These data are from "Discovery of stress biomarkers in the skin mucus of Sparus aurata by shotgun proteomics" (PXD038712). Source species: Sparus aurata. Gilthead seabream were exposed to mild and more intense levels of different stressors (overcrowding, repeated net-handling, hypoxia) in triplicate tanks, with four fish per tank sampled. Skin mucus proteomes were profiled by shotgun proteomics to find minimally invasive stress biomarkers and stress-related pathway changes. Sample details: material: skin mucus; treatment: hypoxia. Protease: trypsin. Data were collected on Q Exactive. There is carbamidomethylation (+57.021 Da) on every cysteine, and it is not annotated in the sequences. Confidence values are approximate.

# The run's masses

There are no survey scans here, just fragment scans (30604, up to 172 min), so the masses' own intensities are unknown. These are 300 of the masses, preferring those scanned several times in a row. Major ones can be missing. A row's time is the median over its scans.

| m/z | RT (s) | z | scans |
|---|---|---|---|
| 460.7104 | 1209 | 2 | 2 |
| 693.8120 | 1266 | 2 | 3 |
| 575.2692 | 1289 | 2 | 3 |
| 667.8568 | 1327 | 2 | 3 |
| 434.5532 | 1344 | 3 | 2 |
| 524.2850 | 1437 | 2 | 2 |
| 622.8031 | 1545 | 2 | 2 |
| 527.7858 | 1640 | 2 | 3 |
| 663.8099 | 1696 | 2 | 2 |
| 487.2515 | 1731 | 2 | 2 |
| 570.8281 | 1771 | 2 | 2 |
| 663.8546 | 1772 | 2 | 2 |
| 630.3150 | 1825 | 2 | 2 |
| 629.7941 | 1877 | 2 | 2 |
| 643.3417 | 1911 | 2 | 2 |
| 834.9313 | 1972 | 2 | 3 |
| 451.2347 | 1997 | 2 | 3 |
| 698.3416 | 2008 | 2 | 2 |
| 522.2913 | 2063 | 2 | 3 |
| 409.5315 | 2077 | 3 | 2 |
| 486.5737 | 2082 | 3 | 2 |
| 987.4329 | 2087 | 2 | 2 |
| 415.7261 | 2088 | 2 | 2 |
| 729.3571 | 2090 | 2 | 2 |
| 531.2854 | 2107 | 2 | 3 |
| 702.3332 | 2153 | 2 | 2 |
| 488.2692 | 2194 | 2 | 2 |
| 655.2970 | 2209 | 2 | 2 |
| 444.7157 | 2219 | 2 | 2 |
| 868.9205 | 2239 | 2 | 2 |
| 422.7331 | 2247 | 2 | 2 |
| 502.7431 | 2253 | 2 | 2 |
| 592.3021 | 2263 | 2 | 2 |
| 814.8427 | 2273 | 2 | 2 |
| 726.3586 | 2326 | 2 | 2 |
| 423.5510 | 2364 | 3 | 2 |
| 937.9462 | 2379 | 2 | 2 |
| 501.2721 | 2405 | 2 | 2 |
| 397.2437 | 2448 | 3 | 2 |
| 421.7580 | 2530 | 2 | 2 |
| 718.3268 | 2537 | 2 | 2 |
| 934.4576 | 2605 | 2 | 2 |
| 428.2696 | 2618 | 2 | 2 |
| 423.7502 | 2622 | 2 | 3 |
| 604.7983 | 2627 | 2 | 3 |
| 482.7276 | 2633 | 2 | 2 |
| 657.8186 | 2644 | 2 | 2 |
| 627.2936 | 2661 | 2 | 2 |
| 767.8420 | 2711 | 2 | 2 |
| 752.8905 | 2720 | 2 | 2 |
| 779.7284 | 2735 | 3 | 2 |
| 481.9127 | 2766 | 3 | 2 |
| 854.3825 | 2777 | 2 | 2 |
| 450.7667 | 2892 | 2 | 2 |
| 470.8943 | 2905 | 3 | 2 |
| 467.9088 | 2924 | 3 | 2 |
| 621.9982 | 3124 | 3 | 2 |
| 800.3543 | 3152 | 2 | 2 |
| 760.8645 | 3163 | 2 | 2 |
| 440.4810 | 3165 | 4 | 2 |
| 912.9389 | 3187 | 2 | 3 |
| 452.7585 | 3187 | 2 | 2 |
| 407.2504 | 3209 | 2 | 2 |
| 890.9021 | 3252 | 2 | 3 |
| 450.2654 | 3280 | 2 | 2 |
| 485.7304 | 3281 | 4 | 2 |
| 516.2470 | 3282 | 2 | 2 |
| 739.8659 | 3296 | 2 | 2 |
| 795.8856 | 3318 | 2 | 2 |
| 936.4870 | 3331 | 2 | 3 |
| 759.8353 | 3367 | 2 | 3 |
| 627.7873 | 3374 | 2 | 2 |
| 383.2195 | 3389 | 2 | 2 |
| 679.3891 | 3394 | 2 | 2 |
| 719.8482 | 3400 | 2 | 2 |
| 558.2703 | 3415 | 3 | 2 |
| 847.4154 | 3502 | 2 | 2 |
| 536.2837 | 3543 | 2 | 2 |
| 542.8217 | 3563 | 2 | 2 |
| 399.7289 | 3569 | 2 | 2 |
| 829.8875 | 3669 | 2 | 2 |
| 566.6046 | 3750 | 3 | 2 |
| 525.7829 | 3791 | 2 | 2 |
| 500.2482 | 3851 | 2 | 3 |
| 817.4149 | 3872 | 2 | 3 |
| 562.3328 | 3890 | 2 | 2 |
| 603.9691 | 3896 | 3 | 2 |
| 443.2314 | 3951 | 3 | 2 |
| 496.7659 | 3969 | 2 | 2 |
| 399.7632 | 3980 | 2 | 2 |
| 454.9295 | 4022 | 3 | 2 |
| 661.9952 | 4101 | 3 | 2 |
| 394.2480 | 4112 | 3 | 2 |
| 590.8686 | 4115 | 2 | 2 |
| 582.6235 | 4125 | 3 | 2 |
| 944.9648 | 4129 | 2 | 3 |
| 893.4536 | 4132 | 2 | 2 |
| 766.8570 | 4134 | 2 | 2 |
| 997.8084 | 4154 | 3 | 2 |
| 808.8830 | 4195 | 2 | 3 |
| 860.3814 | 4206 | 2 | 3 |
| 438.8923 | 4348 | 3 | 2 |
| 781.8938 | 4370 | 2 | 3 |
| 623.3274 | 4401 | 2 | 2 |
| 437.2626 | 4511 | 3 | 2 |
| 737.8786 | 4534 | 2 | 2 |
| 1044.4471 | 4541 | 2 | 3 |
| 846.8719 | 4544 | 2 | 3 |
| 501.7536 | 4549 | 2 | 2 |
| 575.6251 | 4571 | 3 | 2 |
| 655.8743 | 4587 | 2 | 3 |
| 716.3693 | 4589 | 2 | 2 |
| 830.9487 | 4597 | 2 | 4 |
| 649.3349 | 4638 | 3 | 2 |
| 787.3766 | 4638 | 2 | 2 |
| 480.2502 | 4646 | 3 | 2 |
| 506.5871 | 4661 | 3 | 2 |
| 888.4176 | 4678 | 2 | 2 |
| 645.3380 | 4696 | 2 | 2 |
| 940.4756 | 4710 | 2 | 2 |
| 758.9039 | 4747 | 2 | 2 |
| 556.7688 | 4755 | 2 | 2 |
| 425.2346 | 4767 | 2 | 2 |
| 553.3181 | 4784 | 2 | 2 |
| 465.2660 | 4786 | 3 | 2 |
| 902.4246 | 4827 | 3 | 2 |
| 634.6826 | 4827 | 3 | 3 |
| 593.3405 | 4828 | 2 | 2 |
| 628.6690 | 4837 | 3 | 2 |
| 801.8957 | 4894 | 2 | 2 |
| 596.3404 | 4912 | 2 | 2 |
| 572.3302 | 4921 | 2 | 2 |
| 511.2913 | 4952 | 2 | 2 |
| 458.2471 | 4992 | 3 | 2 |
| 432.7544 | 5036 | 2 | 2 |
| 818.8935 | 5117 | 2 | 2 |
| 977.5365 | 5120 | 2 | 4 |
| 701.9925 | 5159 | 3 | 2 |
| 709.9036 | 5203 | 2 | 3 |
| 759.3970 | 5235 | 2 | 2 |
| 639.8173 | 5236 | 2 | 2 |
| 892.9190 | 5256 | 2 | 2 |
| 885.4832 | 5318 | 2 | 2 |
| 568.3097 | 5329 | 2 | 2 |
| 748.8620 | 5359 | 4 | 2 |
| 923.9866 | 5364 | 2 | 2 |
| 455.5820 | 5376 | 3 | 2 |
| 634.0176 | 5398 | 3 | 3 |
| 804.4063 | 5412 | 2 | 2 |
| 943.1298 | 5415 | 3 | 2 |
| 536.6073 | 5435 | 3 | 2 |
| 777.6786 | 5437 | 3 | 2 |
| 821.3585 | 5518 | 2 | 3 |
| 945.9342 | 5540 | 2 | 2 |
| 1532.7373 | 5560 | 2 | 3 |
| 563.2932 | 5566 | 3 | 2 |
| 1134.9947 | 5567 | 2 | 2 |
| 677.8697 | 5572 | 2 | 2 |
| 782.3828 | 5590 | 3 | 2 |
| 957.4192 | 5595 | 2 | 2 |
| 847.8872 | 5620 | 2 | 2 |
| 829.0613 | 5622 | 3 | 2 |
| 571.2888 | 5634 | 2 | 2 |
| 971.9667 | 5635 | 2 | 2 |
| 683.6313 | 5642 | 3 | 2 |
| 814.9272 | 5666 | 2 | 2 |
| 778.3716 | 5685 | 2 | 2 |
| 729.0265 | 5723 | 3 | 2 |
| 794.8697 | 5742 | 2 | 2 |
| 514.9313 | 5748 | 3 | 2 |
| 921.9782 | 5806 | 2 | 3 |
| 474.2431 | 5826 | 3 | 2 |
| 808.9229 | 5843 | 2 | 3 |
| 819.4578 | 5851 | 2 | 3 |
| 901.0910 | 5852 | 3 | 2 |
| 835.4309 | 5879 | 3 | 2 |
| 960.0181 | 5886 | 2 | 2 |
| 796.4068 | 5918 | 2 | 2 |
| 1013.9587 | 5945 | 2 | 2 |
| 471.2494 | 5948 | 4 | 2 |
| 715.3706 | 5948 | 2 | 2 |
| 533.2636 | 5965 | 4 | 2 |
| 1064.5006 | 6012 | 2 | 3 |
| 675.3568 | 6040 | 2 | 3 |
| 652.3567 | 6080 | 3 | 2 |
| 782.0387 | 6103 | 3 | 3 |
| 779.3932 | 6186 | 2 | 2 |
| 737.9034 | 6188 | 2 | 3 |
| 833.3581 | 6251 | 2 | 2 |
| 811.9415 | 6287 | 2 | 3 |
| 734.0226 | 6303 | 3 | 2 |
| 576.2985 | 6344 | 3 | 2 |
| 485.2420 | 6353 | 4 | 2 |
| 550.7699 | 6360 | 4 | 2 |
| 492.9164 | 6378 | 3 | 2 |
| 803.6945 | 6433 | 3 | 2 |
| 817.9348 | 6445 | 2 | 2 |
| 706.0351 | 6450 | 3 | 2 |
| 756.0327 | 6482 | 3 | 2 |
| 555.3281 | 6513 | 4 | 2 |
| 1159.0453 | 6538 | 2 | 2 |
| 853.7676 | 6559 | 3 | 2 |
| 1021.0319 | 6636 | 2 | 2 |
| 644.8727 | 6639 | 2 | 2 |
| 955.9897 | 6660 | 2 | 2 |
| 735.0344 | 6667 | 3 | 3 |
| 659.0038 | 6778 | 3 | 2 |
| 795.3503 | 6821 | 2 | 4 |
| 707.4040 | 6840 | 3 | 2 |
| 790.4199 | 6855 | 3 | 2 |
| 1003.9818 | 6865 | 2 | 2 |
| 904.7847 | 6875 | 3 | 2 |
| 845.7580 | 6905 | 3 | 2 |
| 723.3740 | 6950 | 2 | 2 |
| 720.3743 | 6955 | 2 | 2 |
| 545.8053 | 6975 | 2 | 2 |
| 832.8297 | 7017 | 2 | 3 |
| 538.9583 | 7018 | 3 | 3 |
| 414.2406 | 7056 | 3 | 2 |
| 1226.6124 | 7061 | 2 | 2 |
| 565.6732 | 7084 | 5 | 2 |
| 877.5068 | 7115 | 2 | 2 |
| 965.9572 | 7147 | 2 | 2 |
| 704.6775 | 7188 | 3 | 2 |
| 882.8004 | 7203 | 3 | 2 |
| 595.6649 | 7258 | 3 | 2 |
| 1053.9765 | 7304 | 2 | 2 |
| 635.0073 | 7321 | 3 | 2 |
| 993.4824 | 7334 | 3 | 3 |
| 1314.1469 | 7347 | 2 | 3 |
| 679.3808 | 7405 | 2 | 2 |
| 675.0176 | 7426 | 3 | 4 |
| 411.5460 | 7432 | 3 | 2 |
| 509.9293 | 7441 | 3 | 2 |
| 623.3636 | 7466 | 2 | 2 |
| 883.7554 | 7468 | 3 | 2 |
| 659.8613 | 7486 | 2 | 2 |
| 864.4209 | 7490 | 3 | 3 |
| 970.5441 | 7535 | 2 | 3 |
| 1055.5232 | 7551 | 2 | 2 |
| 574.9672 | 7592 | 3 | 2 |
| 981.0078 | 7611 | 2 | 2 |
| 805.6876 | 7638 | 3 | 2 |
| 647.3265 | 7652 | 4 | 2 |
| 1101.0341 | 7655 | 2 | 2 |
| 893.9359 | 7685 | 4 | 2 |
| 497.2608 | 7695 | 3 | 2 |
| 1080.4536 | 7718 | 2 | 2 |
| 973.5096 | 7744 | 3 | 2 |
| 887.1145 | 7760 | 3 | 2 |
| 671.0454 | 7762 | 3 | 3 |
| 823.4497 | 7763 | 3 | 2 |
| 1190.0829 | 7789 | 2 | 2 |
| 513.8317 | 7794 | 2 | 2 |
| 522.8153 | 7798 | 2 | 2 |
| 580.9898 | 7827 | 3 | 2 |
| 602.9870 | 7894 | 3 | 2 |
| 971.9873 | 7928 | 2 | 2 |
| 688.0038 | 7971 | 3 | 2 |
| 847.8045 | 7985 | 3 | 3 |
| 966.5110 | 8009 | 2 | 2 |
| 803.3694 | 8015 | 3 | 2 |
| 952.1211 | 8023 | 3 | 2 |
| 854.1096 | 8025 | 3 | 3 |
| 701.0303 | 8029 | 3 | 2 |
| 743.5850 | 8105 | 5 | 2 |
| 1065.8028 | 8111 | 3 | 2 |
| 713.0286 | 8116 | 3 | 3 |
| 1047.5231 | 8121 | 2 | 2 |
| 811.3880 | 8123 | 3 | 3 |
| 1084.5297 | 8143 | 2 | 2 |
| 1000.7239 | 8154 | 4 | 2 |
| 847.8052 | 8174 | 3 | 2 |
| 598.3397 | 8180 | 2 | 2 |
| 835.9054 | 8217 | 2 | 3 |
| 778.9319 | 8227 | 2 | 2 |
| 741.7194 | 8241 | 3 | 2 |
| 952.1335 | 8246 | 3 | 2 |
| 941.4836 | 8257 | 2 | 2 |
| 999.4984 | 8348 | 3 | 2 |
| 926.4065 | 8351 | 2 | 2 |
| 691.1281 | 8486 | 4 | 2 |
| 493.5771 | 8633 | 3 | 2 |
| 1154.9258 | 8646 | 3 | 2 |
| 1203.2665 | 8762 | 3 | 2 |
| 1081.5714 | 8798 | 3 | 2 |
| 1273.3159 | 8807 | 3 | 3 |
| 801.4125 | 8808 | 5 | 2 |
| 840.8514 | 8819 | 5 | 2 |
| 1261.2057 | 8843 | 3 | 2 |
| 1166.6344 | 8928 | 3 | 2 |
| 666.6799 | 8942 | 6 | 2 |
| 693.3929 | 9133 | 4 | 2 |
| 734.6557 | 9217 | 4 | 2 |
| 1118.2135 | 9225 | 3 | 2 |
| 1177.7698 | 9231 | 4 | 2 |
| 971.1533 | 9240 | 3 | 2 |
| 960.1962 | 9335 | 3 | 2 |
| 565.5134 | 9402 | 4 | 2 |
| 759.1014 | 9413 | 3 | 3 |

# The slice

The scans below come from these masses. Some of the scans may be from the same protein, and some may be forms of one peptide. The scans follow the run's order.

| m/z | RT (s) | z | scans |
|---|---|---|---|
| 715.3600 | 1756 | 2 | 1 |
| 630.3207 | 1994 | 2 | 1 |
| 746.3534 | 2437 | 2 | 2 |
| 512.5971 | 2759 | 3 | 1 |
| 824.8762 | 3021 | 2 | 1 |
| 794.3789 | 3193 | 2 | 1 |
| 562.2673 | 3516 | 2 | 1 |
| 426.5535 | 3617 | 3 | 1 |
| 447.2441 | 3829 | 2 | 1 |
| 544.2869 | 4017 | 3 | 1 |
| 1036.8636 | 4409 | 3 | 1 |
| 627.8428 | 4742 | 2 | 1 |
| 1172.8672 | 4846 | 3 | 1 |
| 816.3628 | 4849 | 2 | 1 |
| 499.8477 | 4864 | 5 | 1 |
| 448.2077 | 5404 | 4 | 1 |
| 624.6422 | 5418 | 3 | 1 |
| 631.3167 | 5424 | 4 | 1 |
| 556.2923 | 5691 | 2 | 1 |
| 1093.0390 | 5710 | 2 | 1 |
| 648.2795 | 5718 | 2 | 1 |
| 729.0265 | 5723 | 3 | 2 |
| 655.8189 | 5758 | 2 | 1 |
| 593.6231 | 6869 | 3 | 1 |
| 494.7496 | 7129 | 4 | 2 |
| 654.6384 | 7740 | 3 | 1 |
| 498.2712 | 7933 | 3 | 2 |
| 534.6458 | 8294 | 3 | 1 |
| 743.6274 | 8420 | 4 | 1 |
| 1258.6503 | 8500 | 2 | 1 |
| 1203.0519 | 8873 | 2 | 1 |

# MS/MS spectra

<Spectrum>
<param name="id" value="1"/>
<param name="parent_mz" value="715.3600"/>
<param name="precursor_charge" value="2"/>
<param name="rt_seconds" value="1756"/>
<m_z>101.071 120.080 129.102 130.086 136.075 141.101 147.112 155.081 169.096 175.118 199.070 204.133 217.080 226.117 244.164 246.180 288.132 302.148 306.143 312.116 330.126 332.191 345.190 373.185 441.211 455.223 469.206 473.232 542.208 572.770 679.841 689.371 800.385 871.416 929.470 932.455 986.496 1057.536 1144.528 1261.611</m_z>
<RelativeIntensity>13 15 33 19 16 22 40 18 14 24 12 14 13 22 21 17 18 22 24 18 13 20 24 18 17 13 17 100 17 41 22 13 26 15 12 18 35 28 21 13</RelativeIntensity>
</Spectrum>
ID: APGFAGGQGQVQGQK
Match probability: 0.99
Identified fragments:
147.112,y1
332.191,y3
929.470,y9
986.496,y10
1057.536,y11
1261.611,y13
679.841,y14^2
169.096,b2
226.117,b3
373.185,b4
129.102,y1-H2O
130.086,y1-NH3
141.101,a2
345.190,a4
302.148,int(PGF)
101.071,imm(Q)
120.080,imm(F)

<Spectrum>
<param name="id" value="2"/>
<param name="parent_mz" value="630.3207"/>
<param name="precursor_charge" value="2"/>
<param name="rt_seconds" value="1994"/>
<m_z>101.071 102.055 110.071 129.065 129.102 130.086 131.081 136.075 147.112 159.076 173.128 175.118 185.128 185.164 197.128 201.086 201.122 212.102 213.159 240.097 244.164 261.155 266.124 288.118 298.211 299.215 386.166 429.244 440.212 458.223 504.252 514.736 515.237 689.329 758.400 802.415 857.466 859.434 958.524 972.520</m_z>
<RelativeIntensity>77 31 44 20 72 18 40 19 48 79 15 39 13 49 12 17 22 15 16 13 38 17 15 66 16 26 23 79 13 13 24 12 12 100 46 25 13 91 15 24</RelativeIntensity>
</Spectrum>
ID: SAELGLGQSGGQR
Match probability: 0.99
Identified fragments:
175.118,y1
504.252,y5
689.329,y7
802.415,y8
859.434,y9
972.520,y10
159.076,b2
288.118,b3
458.223,b5
440.212,b5-H2O
131.081,a2
101.071,imm(Q)
102.055,imm(E)

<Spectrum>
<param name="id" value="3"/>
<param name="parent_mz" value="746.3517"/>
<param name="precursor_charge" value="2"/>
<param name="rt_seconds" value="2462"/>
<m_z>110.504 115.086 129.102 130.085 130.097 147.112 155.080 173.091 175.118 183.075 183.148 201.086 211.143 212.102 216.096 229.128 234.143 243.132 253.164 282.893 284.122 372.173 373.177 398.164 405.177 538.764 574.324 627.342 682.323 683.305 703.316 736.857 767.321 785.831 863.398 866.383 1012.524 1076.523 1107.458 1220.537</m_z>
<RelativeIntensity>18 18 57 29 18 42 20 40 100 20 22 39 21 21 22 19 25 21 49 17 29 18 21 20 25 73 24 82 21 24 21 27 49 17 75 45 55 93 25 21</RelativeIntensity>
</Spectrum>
ID: EATNPLVM[Oxidation]QEESK
Match probability: 0.99
Identified fragments:
147.112,y1
234.143,y2
767.321,y6
866.383,y7
1076.523,y9
538.764,y9^2
201.086,b2
129.102,y1-H2O
130.085,y1-NH3
703.316,y6-CH4SO
1012.524,y9-CH4SO
183.075,b2-H2O
284.122,b3-H2O
398.164,b4-H2O
173.091,a2

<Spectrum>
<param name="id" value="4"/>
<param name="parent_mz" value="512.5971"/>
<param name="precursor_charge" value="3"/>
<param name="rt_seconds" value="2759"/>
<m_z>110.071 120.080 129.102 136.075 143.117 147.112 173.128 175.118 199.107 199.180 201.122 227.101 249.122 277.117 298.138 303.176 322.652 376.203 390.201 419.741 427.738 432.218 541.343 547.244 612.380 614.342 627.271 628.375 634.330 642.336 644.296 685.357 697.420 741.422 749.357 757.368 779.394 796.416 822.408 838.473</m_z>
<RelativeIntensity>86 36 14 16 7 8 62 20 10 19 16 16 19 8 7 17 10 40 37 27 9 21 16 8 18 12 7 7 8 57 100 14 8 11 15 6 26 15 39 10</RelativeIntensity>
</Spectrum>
ID: GRPVTMHIPDEQR
Match probability: 0.99
Identified fragments:
175.118,y1
303.176,y2
432.218,y3
547.244,y4
644.296,y5
322.652,y5^2
642.336,b6
779.394,b7
390.201,b7^2
627.271,y5-NH3
614.342,a6
173.128,int(VT-CO)
201.122,int(VT)
110.071,imm(H)

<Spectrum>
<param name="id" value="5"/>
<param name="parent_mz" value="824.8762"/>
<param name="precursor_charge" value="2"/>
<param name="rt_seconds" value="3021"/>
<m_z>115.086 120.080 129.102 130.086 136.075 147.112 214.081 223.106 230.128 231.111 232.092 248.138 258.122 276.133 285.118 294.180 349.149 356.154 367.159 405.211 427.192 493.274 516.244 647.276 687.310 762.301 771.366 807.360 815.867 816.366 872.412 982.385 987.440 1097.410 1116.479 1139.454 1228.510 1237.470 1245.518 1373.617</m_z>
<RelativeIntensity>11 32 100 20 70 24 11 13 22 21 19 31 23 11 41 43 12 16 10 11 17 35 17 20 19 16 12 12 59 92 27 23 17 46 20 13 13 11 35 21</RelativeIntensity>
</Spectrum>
ID: QFKEEDTYDAQFK
Match probability: 0.99
Identified fragments:
147.112,y1
294.180,y2
493.274,y4
771.366,y6
872.412,y7
987.440,y8
1116.479,y9
1245.518,y10
1373.617,y11
687.310,y11^2
276.133,b2
129.102,y1-H2O
130.086,y1-NH3
405.211,y3-NH3
258.122,b2-H2O
516.244,b4-NH3
1139.454,b9-NH3
248.138,a2
815.867,prec-H2O^2
816.366,prec-NH3^2
120.080,imm(F)
136.075,imm(Y)

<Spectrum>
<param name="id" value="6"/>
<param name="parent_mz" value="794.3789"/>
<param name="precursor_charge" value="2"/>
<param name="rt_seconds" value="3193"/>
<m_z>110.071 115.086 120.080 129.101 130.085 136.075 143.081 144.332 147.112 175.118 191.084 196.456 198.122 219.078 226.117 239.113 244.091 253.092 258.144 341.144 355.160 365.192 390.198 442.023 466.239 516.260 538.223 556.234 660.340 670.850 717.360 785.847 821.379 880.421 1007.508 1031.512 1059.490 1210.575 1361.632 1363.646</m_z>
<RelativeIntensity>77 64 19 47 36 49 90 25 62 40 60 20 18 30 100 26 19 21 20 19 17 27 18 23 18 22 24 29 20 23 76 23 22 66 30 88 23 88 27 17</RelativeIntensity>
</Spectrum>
ID: no confident match

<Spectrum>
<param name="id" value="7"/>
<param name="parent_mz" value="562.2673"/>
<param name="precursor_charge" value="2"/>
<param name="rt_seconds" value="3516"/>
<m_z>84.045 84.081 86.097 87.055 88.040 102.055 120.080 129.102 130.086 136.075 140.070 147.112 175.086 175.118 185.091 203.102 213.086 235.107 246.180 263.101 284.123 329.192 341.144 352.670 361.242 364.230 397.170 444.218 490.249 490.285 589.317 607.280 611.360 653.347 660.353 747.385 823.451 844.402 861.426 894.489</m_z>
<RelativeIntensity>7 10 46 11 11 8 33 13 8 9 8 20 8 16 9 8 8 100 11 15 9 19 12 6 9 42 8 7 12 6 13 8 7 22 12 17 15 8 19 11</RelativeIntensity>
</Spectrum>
ID: DFNSAVDEVK
Match probability: 0.99
Identified fragments:
147.112,y1
246.180,y2
490.249,y4
589.317,y5
660.353,y6
747.385,y7
861.426,y8
263.101,b2
129.102,y1-H2O
130.086,y1-NH3
844.402,y8-NH3
88.040,a1
235.107,a2
84.045,imm(E-H2O)
84.081,imm(K-NH3)
87.055,imm(N)
102.055,imm(E)
120.080,imm(F)
Probably co-isolated: ETAGLYETLK, charge 2, m/z 562.79; its peaks: y3 361.242, y4 490.285, y5 653.347, y7 823.451, y8 894.489

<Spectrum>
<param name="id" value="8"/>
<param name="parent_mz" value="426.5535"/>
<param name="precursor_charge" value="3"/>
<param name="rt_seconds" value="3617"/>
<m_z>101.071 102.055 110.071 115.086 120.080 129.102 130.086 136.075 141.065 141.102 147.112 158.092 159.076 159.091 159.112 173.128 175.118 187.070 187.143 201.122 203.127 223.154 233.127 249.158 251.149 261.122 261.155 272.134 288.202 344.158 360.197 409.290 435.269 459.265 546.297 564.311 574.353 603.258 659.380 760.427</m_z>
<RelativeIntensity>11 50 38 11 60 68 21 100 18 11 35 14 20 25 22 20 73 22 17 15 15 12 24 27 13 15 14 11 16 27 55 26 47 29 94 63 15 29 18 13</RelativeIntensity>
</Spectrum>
ID: ADAPYTLSVANR
Match probability: 0.99
Identified fragments:
175.118,y1
360.197,y3
459.265,y4
546.297,y5
659.380,y6
760.427,y7
187.070,b2
158.092,y1-NH3
272.134,y2-NH3
159.076,a2
136.075,imm(Y)

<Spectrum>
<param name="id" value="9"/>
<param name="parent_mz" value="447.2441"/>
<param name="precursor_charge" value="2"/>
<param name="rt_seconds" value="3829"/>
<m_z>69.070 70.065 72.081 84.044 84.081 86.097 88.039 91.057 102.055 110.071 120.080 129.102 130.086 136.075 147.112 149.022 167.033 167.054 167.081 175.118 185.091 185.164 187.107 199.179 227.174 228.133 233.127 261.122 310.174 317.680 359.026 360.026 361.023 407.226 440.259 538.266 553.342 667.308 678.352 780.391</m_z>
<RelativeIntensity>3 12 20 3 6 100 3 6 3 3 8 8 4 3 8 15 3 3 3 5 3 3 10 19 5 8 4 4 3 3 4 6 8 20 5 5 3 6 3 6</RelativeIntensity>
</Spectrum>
ID: ILEMPYK
Match probability: 0.99
Identified fragments:
147.112,y1
310.174,y2
407.226,y3
538.266,y4
667.308,y5
780.391,y6
227.174,b2
129.102,y1-H2O
130.086,y1-NH3
261.122,y4-NH3^2
199.179,a2
70.065,imm(P)
84.044,imm(E-H2O)
84.081,imm(K-NH3)
86.097,imm(L/I)
102.055,imm(E)
136.075,imm(Y)

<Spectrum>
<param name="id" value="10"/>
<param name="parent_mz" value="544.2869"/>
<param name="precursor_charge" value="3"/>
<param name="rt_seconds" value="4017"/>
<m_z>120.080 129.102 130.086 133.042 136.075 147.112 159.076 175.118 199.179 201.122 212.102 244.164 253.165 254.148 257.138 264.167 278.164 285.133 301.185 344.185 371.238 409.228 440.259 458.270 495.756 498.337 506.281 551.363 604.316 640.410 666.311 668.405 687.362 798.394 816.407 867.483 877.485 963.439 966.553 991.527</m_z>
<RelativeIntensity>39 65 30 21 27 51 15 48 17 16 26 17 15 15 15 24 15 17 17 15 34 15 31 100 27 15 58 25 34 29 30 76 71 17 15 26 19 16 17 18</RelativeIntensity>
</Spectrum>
ID: RITSPLM[Oxidation]EPNSIEK
Match probability: 0.99
Identified fragments:
147.112,y1
687.362,y6
344.185,y6^2
816.407,y7
963.439,y8
371.238,b3
458.270,b4
278.164,b5^2
668.405,b6
129.102,y1-H2O
130.086,y1-NH3
798.394,y7-H2O
253.165,b2-NH3
440.259,b4-H2O
640.410,a6
201.122,int(SI)
212.102,int(PN)

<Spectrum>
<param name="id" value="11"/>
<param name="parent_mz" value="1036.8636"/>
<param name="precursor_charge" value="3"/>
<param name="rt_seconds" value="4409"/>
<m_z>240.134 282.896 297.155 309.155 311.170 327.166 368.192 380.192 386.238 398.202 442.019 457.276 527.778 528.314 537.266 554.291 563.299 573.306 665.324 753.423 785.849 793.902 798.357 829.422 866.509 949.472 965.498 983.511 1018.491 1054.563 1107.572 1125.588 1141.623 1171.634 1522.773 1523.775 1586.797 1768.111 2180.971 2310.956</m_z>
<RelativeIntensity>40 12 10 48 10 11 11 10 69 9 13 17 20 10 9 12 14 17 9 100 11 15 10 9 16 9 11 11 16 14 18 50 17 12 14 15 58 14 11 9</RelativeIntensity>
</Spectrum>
ID: QPTVQQSTLAAPAASAPSSSSSSTLPQAAPAAK
Match probability: 0.90
Identified fragments:
386.238,y4
457.276,y5
528.314,y6
753.423,y8
866.509,y9
1141.623,y12
1586.797,y17
793.902,y17^2
829.422,y18^2
327.166,b3
554.291,b5
983.511,b9
1125.588,b11
1522.773,b16
309.155,b3-H2O
537.266,b5-NH3
665.324,b6-NH3
965.498,b9-H2O
1107.572,b11-H2O
240.134,int(AAP)
297.155,int(PQA)
311.170,int(AAPA)
368.192,int(PQAA)
398.202,int(PAASA)
1523.775,b16+i

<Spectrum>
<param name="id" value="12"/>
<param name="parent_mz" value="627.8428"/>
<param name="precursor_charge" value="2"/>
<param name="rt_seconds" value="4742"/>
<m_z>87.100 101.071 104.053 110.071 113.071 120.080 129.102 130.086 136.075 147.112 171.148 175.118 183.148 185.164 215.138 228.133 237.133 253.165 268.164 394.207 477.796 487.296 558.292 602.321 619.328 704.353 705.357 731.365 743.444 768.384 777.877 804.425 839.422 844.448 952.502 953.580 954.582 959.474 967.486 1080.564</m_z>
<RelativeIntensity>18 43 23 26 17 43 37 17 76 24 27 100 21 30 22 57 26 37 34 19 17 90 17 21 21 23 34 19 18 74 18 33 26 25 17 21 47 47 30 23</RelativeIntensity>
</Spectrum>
ID: [Gln->pyro-Glu]-QLARRCAQLR
Match probability: 0.90
Identified fragments:
175.118,y1
487.296,y4
768.384,b6
839.422,b7
967.486,b8
1080.564,b9
268.164,a3
619.328,prec-NH3^2
101.071,imm(Q)

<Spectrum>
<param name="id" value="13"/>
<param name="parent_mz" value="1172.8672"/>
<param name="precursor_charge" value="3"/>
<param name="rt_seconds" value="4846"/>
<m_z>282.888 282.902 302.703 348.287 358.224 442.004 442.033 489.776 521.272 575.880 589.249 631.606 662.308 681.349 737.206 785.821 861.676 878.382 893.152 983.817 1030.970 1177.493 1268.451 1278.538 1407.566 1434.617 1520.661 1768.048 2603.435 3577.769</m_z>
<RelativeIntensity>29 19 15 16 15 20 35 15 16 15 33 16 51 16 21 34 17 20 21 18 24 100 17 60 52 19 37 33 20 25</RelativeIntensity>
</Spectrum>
ID: TQPVAASSQADSAADGPGPSTVLETPSDDTPESSSR as its M+1 isotope
Match probability: 0.55
Other possibilities: other (confidence 0.45)
Identified fragments:
662.308,y6
878.382,y8
1177.493,y11
589.249,y11^2
1278.538,y12
1407.566,y13
1520.661,y14

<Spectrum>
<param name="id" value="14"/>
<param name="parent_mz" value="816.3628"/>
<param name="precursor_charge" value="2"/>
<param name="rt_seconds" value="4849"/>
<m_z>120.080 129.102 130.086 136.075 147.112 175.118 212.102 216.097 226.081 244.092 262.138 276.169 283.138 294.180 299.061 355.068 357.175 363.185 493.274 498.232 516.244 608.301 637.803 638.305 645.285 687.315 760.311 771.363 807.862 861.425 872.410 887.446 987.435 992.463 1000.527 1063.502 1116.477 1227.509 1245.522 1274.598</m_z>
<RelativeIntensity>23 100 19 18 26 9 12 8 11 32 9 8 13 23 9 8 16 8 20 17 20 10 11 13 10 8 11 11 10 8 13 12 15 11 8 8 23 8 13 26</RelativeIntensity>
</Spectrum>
Against scan 5, the neutral mass is about 17.03 Da lighter. The peaks in common include that scan's y2, y4, y6, y7, y8, y9, y10 and y11^2.
ID: [Gln->pyro-Glu]-QFKEEDTYDAQFK
Match probability: 0.99
Identified fragments:
147.112,y1
294.180,y2
493.274,y4
608.301,y5
771.363,y6
872.410,y7
987.435,y8
1116.477,y9
1245.522,y10
687.315,y11^2
516.244,b4
645.285,b5
760.311,b6
129.102,y1-H2O
130.086,y1-NH3
276.169,y2-H2O
1227.509,y10-H2O
498.232,b4-H2O
120.080,imm(F)
136.075,imm(Y)

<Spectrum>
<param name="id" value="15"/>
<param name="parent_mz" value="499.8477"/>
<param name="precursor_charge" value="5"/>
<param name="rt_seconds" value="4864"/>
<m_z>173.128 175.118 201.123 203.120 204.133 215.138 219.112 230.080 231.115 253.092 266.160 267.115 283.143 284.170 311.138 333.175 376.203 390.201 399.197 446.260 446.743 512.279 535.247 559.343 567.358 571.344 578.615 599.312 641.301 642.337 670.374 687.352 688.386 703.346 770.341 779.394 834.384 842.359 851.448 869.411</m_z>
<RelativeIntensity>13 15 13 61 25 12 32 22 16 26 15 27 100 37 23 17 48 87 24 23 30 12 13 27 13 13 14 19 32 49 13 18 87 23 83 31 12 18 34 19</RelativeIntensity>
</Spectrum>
Compared with scan 4, the neutral mass is about 959.43 Da heavier. Shared peaks include scan 4's b6, b7 and b7^2.
ID: GRPVTMHIPDEQRESYSIDHK
Match probability: 0.90
Identified fragments:
284.170,y2
399.197,y3
512.279,y4
599.312,y5
535.247,y13^3
642.337,b6
779.394,b7
390.201,b7^2
446.743,b8^2
578.615,b15^3
266.160,y2-H2O

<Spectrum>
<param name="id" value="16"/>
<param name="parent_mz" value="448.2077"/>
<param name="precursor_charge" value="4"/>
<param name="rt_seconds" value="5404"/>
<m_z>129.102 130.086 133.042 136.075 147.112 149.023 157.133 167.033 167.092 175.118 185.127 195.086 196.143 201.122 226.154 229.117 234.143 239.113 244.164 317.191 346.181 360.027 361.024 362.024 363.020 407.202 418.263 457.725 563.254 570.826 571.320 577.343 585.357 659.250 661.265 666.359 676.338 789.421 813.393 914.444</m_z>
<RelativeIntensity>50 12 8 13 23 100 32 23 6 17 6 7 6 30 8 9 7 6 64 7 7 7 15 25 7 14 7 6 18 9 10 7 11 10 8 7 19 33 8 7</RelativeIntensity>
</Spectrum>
ID: CTGHSSFVTHLDWSR
Match probability: 0.90
Identified fragments:
175.118,y1
563.254,y4
676.338,y5
813.393,y6
407.202,y6^2
914.444,y7
457.725,y7^2
133.042,a1

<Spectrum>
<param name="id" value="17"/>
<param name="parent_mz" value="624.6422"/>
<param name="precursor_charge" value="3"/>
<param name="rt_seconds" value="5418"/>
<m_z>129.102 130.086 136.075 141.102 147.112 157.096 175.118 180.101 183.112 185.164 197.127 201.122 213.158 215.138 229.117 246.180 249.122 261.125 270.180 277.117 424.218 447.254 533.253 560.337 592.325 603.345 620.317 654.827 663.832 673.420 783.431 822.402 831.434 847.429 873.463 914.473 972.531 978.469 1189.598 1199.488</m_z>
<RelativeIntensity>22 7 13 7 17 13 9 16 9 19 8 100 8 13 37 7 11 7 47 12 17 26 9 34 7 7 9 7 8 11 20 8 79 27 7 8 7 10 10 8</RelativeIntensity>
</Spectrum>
ID: DLVSMHTDGNEIISNVK
Match probability: 0.99
Identified fragments:
147.112,y1
246.180,y2
447.254,y4
560.337,y5
673.420,y6
1189.598,y11
663.832,y12^2
822.402,y15^2
229.117,b2
1199.488,b11
129.102,y1-H2O
130.086,y1-NH3
654.827,y12-H2O^2
201.122,a2
185.164,int(LV-CO)
213.158,int(LV)
Probably co-isolated: GVLM[Oxidation]PMVETVR, charge 2, m/z 624.33; its peaks: b2 157.096, y1 175.118, b3 270.180, y5 603.345, y7 831.434, y8 978.469

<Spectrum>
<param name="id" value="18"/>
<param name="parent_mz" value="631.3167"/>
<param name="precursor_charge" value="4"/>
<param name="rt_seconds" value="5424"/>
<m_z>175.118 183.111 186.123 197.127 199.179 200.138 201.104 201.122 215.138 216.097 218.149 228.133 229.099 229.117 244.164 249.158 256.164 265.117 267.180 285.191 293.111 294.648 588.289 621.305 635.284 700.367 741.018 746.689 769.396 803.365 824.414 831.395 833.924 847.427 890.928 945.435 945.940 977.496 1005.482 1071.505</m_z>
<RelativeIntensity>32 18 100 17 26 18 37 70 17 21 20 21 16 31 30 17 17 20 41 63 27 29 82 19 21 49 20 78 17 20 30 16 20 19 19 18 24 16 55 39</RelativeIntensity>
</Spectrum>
ID: GKVPMTQDEHPRPQTTLEQMAK
Match probability: 0.90
Identified fragments:
218.149,y2
700.367,y12^2
890.928,y15^2
1005.482,y17^2
746.689,y19^3
186.123,b2
285.191,b3
200.138,y2-H2O
201.122,y2-NH3
824.414,y14-H2O^2
267.180,b3-H2O
183.111,b4-NH3^2
197.127,int(VP)
201.104,int(PM-CO)
215.138,int(TL)
229.099,int(PM)

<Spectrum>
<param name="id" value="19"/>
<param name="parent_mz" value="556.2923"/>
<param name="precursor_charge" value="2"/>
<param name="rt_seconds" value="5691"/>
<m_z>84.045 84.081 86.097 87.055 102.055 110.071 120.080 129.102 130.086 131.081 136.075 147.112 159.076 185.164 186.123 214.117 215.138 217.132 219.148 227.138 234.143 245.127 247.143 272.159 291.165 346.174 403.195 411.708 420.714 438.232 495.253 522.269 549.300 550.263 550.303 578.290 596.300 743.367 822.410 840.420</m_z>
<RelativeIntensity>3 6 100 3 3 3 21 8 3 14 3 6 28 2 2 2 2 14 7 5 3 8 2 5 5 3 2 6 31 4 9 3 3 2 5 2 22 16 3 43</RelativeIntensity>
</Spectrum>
ID: SALPFTGFGSK
Match probability: 0.99
Identified fragments:
147.112,y1
234.143,y2
291.165,y3
438.232,y4
495.253,y5
596.300,y6
743.367,y7
840.420,y8
420.714,y8^2
159.076,b2
272.159,b3
129.102,y1-H2O
130.086,y1-NH3
578.290,y6-H2O
822.410,y8-H2O
411.708,y8-H2O^2
131.081,a2
217.132,int(PF-CO)
245.127,int(PF)
346.174,int(PFT)
403.195,int(PFTG)
550.263,int(PFTGF)
84.081,imm(K-NH3)
86.097,imm(L/I)
120.080,imm(F)

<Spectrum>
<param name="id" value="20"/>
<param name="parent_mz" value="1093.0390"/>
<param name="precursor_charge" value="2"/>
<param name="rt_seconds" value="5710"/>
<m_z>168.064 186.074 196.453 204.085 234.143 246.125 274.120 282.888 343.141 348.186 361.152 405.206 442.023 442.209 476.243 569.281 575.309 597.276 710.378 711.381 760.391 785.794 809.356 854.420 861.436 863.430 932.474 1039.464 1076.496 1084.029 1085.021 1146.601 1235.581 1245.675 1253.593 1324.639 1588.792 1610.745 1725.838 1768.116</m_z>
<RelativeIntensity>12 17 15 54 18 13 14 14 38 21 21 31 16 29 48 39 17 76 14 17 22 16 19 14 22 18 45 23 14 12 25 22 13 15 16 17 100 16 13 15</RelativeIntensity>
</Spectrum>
ID: CLSVHPDMVTIATGQVAGNSK
Match probability: 0.99
Identified fragments:
234.143,y2
348.186,y3
405.206,y4
476.243,y5
575.309,y6
760.391,y8
861.436,y9
932.474,y10
1146.601,y12
1245.675,y13
1588.792,y16
1725.838,y17
863.430,y17^2
274.120,b2
361.152,b3
597.276,b5
809.356,b7
1039.464,b9
1253.593,b11
1324.639,b12
1610.745,b15
854.420,y17-H2O^2
343.141,b3-H2O
442.209,b4-H2O
1235.581,b11-H2O
246.125,a2
569.281,a5
1084.029,prec-H2O^2

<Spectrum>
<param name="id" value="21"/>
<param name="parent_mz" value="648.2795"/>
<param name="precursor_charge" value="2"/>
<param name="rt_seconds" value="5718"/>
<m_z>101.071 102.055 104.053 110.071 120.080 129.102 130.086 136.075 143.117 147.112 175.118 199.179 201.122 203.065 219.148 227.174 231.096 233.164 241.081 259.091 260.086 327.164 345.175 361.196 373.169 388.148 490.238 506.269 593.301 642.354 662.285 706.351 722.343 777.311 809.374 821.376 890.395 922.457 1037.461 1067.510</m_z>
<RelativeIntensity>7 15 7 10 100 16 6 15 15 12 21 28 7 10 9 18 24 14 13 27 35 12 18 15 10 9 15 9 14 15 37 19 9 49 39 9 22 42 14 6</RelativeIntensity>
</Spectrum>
ID: EEFLDGDEWR
Match probability: 0.99
Identified fragments:
175.118,y1
361.196,y2
490.238,y3
662.285,y5
777.311,y6
890.395,y7
1037.461,y8
259.091,b2
241.081,b2-H2O
388.148,b3-H2O
102.055,a1
231.096,a2
120.080,imm(F)

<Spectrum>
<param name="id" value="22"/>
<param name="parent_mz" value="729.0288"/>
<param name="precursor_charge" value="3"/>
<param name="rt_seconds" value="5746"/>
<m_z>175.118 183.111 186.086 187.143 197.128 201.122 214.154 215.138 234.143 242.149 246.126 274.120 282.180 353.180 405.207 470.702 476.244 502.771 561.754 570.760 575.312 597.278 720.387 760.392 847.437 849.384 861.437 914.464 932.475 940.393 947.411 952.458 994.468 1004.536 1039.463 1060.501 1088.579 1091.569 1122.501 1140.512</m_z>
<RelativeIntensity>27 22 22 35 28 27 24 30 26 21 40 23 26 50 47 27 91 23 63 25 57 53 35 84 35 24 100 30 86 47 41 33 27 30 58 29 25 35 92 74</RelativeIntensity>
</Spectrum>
Same neutral mass as scan 20, in a different charge state. The peaks in common include that scan's b9, y2, y4, y5, y6, y8, y9 and y10.
ID: CLSVHPDMVTIATGQVAGNSK
Match probability: 0.99
Identified fragments:
234.143,y2
405.207,y4
476.244,y5
575.312,y6
760.392,y8
861.437,y9
932.475,y10
274.120,b2
597.278,b5
940.393,b8
470.702,b8^2
1039.463,b9
1140.512,b10
570.760,b10^2
914.464,y10-H2O
1122.501,b10-H2O
561.754,b10-H2O^2
246.126,a2
183.111,int(LS-H2O)
186.086,int(GQ)
187.143,int(TI-CO)
197.128,int(TI-H2O)
201.122,int(LS)
215.138,int(TI)

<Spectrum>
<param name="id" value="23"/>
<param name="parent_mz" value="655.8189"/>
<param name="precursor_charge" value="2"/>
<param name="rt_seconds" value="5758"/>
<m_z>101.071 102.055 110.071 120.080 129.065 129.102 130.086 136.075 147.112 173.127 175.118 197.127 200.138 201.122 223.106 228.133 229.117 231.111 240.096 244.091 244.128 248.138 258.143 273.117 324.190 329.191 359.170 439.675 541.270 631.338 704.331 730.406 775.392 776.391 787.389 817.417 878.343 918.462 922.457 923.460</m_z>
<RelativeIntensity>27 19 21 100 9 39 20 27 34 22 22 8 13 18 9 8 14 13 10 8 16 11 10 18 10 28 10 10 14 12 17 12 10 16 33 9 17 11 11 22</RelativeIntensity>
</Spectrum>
ID: QFTFPSLDNNK
Match probability: 0.60
Other possibilities: other (confidence 0.40)
Identified fragments:
147.112,y1
787.389,y7
129.102,y1-H2O
130.086,y1-NH3
244.128,y2-NH3
359.170,b3-H2O
101.071,a1
248.138,a2
120.080,imm(F)

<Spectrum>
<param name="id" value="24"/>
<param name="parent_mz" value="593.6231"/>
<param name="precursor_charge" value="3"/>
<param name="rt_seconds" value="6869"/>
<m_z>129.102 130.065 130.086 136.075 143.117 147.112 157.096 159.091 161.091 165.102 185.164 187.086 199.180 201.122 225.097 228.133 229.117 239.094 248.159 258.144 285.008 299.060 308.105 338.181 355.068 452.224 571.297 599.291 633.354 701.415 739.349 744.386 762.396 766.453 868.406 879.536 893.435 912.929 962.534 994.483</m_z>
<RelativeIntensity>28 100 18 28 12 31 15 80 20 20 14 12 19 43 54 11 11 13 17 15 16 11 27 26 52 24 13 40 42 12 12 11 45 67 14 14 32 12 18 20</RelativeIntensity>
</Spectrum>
ID: SHINFWTMEGNTLTK
Match probability: 0.99
Identified fragments:
147.112,y1
248.159,y2
633.354,y6
762.396,y7
893.435,y8
994.483,y9
225.097,b2
338.181,b3
452.224,b4
599.291,b5
129.102,y1-H2O
130.086,y1-NH3
744.386,y7-H2O
868.406,b7-H2O
571.297,a5
228.133,int(IN)
159.091,imm(W)

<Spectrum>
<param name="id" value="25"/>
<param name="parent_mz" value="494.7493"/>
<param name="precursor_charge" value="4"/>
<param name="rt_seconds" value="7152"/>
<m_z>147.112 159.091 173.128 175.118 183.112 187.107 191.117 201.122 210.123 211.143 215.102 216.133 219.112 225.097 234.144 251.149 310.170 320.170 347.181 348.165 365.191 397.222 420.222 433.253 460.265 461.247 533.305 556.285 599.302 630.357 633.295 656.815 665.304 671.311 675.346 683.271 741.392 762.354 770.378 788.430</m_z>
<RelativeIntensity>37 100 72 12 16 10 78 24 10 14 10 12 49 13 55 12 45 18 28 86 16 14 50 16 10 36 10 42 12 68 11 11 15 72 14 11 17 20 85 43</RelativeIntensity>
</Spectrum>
ID: QVHLWDTNSHQPLWSK
Match probability: 0.99
Identified fragments:
147.112,y1
234.144,y2
420.222,y3
533.305,y4
630.357,y5
599.302,y10^2
656.815,y11^2
365.191,b3
216.133,y2-H2O
741.392,y6-NH3
210.123,b2-H2O
347.181,b3-H2O
348.165,b3-NH3
460.265,b4-H2O
461.247,b4-NH3
762.354,b6-NH3
665.304,b11-NH3^2
211.143,int(PL)
225.097,int(SH)
251.149,int(HL)
397.222,int(PLW)
159.091,imm(W)

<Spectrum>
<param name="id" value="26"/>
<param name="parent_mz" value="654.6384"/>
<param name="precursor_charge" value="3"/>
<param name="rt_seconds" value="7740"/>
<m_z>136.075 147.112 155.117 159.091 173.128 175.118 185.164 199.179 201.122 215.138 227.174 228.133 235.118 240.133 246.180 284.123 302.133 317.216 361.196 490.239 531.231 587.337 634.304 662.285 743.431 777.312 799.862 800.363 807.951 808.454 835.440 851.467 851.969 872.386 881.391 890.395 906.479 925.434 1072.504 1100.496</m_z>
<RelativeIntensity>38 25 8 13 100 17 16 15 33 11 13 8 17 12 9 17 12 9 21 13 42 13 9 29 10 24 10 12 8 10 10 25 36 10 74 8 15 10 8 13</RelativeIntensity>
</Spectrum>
Against scan 21, the neutral mass is about 666.35 Da heavier. Shared peaks include that scan's y1, y2, y3, y5, y6 and y7. Moved by the same mass: that scan's b2 to 925.434 (b7 here).
ID: TVYFREEFLDGDEWR
Match probability: 0.99
Identified fragments:
175.118,y1
361.196,y2
490.239,y3
662.285,y5
777.312,y6
890.395,y7
799.862,y12^2
881.391,y13^2
201.122,b2
925.434,b7
1072.504,b8
872.386,y7-H2O
173.128,a2
136.075,imm(Y)
159.091,imm(W)
800.363,y12^2+i

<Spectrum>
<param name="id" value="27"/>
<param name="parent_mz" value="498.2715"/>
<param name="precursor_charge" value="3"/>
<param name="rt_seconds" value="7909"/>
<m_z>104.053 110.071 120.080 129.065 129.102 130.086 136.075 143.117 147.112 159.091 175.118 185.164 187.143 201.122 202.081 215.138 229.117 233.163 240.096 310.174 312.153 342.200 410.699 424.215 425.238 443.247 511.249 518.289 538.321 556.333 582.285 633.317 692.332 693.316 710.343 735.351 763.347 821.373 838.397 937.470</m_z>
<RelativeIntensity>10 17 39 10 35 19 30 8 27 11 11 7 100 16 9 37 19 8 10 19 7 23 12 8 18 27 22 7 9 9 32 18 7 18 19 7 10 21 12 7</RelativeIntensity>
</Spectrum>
ID: TILDLVQQASNYK
Match probability: 0.99
Identified fragments:
147.112,y1
310.174,y2
424.215,y3
511.249,y4
582.285,y5
710.343,y6
838.397,y7
937.470,y8
215.138,b2
443.247,b4
556.333,b5
129.102,y1-H2O
130.086,y1-NH3
692.332,y6-H2O
693.316,y6-NH3
821.373,y7-NH3
410.699,y7-H2O^2
425.238,b4-H2O
538.321,b5-H2O
187.143,a2
201.122,int(LD-CO)
202.081,int(SN)
229.117,int(LD)
342.200,int(ILD)
136.075,imm(Y)

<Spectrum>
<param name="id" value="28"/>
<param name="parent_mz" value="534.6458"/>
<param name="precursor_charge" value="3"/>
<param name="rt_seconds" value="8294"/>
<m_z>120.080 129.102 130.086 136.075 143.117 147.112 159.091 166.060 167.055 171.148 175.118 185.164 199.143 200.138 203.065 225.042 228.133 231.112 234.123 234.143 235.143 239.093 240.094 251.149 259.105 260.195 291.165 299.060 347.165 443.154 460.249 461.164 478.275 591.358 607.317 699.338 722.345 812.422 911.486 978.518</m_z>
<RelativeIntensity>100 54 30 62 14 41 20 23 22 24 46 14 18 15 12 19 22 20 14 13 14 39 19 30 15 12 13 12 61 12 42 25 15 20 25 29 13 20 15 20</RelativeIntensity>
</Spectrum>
ID: VVALGIAPWGLVHNR
Match probability: 0.55
Other possibilities: other (confidence 0.45)
Identified fragments:
175.118,y1
978.518,y8
199.143,b2
171.148,a2
159.091,imm(W)

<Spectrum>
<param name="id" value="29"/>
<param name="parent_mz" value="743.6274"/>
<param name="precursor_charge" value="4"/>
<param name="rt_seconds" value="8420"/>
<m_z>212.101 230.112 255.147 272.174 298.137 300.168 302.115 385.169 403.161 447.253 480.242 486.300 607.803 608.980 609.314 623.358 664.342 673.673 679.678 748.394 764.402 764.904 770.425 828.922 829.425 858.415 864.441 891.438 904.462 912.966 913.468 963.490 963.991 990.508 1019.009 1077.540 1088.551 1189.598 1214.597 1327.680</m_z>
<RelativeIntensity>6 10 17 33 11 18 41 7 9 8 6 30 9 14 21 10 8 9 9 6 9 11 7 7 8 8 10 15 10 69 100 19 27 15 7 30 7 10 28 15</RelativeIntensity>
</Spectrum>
ID: WLVLDTDTRDLVSMHTDGNEIISNVK
Match probability: 0.60
Other possibilities: other (confidence 0.40)
Identified fragments:
447.253,y4
1088.551,y10
1189.598,y11
858.415,y23^3
891.438,y24^3
300.168,b2
272.174,a2

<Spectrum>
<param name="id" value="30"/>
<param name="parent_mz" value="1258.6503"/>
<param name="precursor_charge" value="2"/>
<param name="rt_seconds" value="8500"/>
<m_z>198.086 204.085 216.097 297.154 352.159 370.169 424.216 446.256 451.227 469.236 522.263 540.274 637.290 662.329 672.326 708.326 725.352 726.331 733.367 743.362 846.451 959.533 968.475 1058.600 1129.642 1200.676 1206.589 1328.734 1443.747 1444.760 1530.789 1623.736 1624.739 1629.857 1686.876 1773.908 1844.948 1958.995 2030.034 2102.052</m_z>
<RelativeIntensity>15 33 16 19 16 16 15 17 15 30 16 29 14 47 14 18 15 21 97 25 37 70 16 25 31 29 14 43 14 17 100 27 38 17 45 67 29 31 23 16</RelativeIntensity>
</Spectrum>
ID: GGTVTAANASGVSDGAAAVLIASEDALK
Match probability: 0.99
Identified fragments:
446.256,y4
662.329,y6
733.367,y7
846.451,y8
959.533,y9
1058.600,y10
1129.642,y11
1200.676,y12
1328.734,y14
1443.747,y15
1530.789,y16
1629.857,y17
1686.876,y18
1773.908,y19
1844.948,y20
1958.995,y21
2030.034,y22
216.097,b3
672.326,b8
743.362,b9
198.086,b3-H2O
297.154,b4-H2O
469.236,b6-H2O
540.274,b7-H2O
725.352,b9-H2O
726.331,b9-NH3
968.475,b12-H2O
1444.760,y15+i

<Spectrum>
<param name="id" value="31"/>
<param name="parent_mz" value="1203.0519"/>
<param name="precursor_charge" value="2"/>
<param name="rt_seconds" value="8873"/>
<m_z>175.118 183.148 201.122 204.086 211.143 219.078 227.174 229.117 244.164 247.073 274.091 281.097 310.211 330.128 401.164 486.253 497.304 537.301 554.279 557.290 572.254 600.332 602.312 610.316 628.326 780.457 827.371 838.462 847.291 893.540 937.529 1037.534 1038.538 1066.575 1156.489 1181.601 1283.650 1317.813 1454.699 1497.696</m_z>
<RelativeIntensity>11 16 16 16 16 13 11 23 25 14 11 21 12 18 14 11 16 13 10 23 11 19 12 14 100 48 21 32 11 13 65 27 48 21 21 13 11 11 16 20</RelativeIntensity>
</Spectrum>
ID: KVEEAAPLVEDTGDVDDLLDMM
Match probability: 0.90
Identified fragments:
281.097,y2
486.253,b4
557.290,b5
628.326,b6
838.462,b8
937.529,b9
1066.575,b10
1181.601,b11
1454.699,b14
211.143,b2-NH3
610.316,b6-H2O
600.332,a6
310.211,int(PLV)
330.128,int(EEA)
401.164,int(EEAA)
554.279,int(PLVED)

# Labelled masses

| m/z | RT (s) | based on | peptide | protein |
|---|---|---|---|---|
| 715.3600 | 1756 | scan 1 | APGFAGGQGQVQGQK | RREB1 |
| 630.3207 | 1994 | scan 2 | SAELGLGQSGGQR | ARHGAP4 |
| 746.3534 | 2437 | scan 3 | EATNPLVM[Oxidation]QEESK | PDIA3 |
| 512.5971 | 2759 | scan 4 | GRPVTMHIPDEQR | EML2 |
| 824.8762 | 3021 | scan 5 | QFKEEDTYDAQFK | Serpin B6 (A0A671Z2S3) |
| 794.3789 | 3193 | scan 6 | unknown | - |
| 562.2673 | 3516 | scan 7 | DFNSAVDEVK | PDLIM1 |
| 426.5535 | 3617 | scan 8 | ADAPYTLSVANR | Serpin B6 (A0A671Z2S3) |
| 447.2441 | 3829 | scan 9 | ILEMPYK | Serpin B6 (A0A671Z2S3) |
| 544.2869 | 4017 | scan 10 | RITSPLM[Oxidation]EPNSIEK | PSMA5 |
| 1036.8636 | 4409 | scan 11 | QPTVQQSTLAAPAASAPSSSSSSTLPQAAPAAK | ARHGAP4 |
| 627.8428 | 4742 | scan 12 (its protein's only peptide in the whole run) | [Gln->pyro-Glu]-QLARRCAQLR | gemin2 (rests on one peptide) |
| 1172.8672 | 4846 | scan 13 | TQPVAASSQADSAADGPGPSTVLETPSDDTPESSSR as its M+1 isotope (uncertain) | RREB1, if the peptide is right |
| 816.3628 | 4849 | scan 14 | [Gln->pyro-Glu]-QFKEEDTYDAQFK | Serpin B6 (A0A671Z2S3) |
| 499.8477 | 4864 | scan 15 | GRPVTMHIPDEQRESYSIDHK | EML2 |
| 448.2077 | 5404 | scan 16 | CTGHSSFVTHLDWSR | EML2 |
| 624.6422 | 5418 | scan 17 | DLVSMHTDGNEIISNVK | EML2 |
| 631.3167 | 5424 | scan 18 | GKVPMTQDEHPRPQTTLEQMAK | ACAA2 |
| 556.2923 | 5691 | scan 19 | SALPFTGFGSK | PDLIM1 |
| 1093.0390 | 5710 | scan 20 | CLSVHPDMVTIATGQVAGNSK | EML2 |
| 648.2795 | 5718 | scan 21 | EEFLDGDEWR | calr3b |
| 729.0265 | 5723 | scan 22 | CLSVHPDMVTIATGQVAGNSK | EML2 |
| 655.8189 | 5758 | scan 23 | QFTFPSLDNNK (uncertain) | XRCC5, if the peptide is right |
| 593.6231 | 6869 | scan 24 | SHINFWTMEGNTLTK | EML2 |
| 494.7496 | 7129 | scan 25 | QVHLWDTNSHQPLWSK | EML2 |
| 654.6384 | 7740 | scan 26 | TVYFREEFLDGDEWR | calr3b |
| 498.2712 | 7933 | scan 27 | TILDLVQQASNYK | SNU13 |
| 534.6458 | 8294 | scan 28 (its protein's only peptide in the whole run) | VVALGIAPWGLVHNR (uncertain) | Histidine rich calcium binding protein (A0A671YDH3), if the peptide is right (rests on one peptide) |
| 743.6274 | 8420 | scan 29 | WLVLDTDTRDLVSMHTDGNEIISNVK (uncertain) | EML2, if the peptide is right |
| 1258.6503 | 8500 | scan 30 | GGTVTAANASGVSDGAAAVLIASEDALK | ACAA2 |
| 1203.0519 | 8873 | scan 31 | KVEEAAPLVEDTGDVDDLLDMM | XRCC5 |

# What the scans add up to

- Scans 2 and 11: 2 peptides of Rho GTPase activating protein 4 (ARHGAP4, A0A671UBH8). These scans cover residues 189-201 and 891-923 of its 939 residues.
- Scans 4, 15, 16, 17, 20, 22, 24 and 25: 7 peptides of EMAP like 2 (EML2, A0A671WED7). These scans cover residues 177-197, 260-280, 377-391, 550-565, 601-617 and 652-666 of its 799 residues. Scan 29 may belong here too.
- Scans 5, 8, 9 and 14: 3 peptides of Serpin B6 (LOC115569722, A0A671Z2S3). These scans cover residues 144-155, 238-250 and 282-288 of its 446 residues.
- Scans 7 and 19: 2 peptides of PDZ and LIM domain 1 (elfin) (PDLIM1, A0A671XU00). These scans cover residues 122-132 and 152-161 of its 322 residues.
- Scans 18 and 30: 2 peptides of 3-ketoacyl-CoA thiolase, mitochondrial (ACAA2, A0A0B4KJJ6). These scans cover residues 213-234 and 242-269 of its 396 residues.
- Scans 21 and 26: 2 peptides of Calreticulin (calr3b, A0A671YW03). These scans cover residues 19-33 of its 446 residues.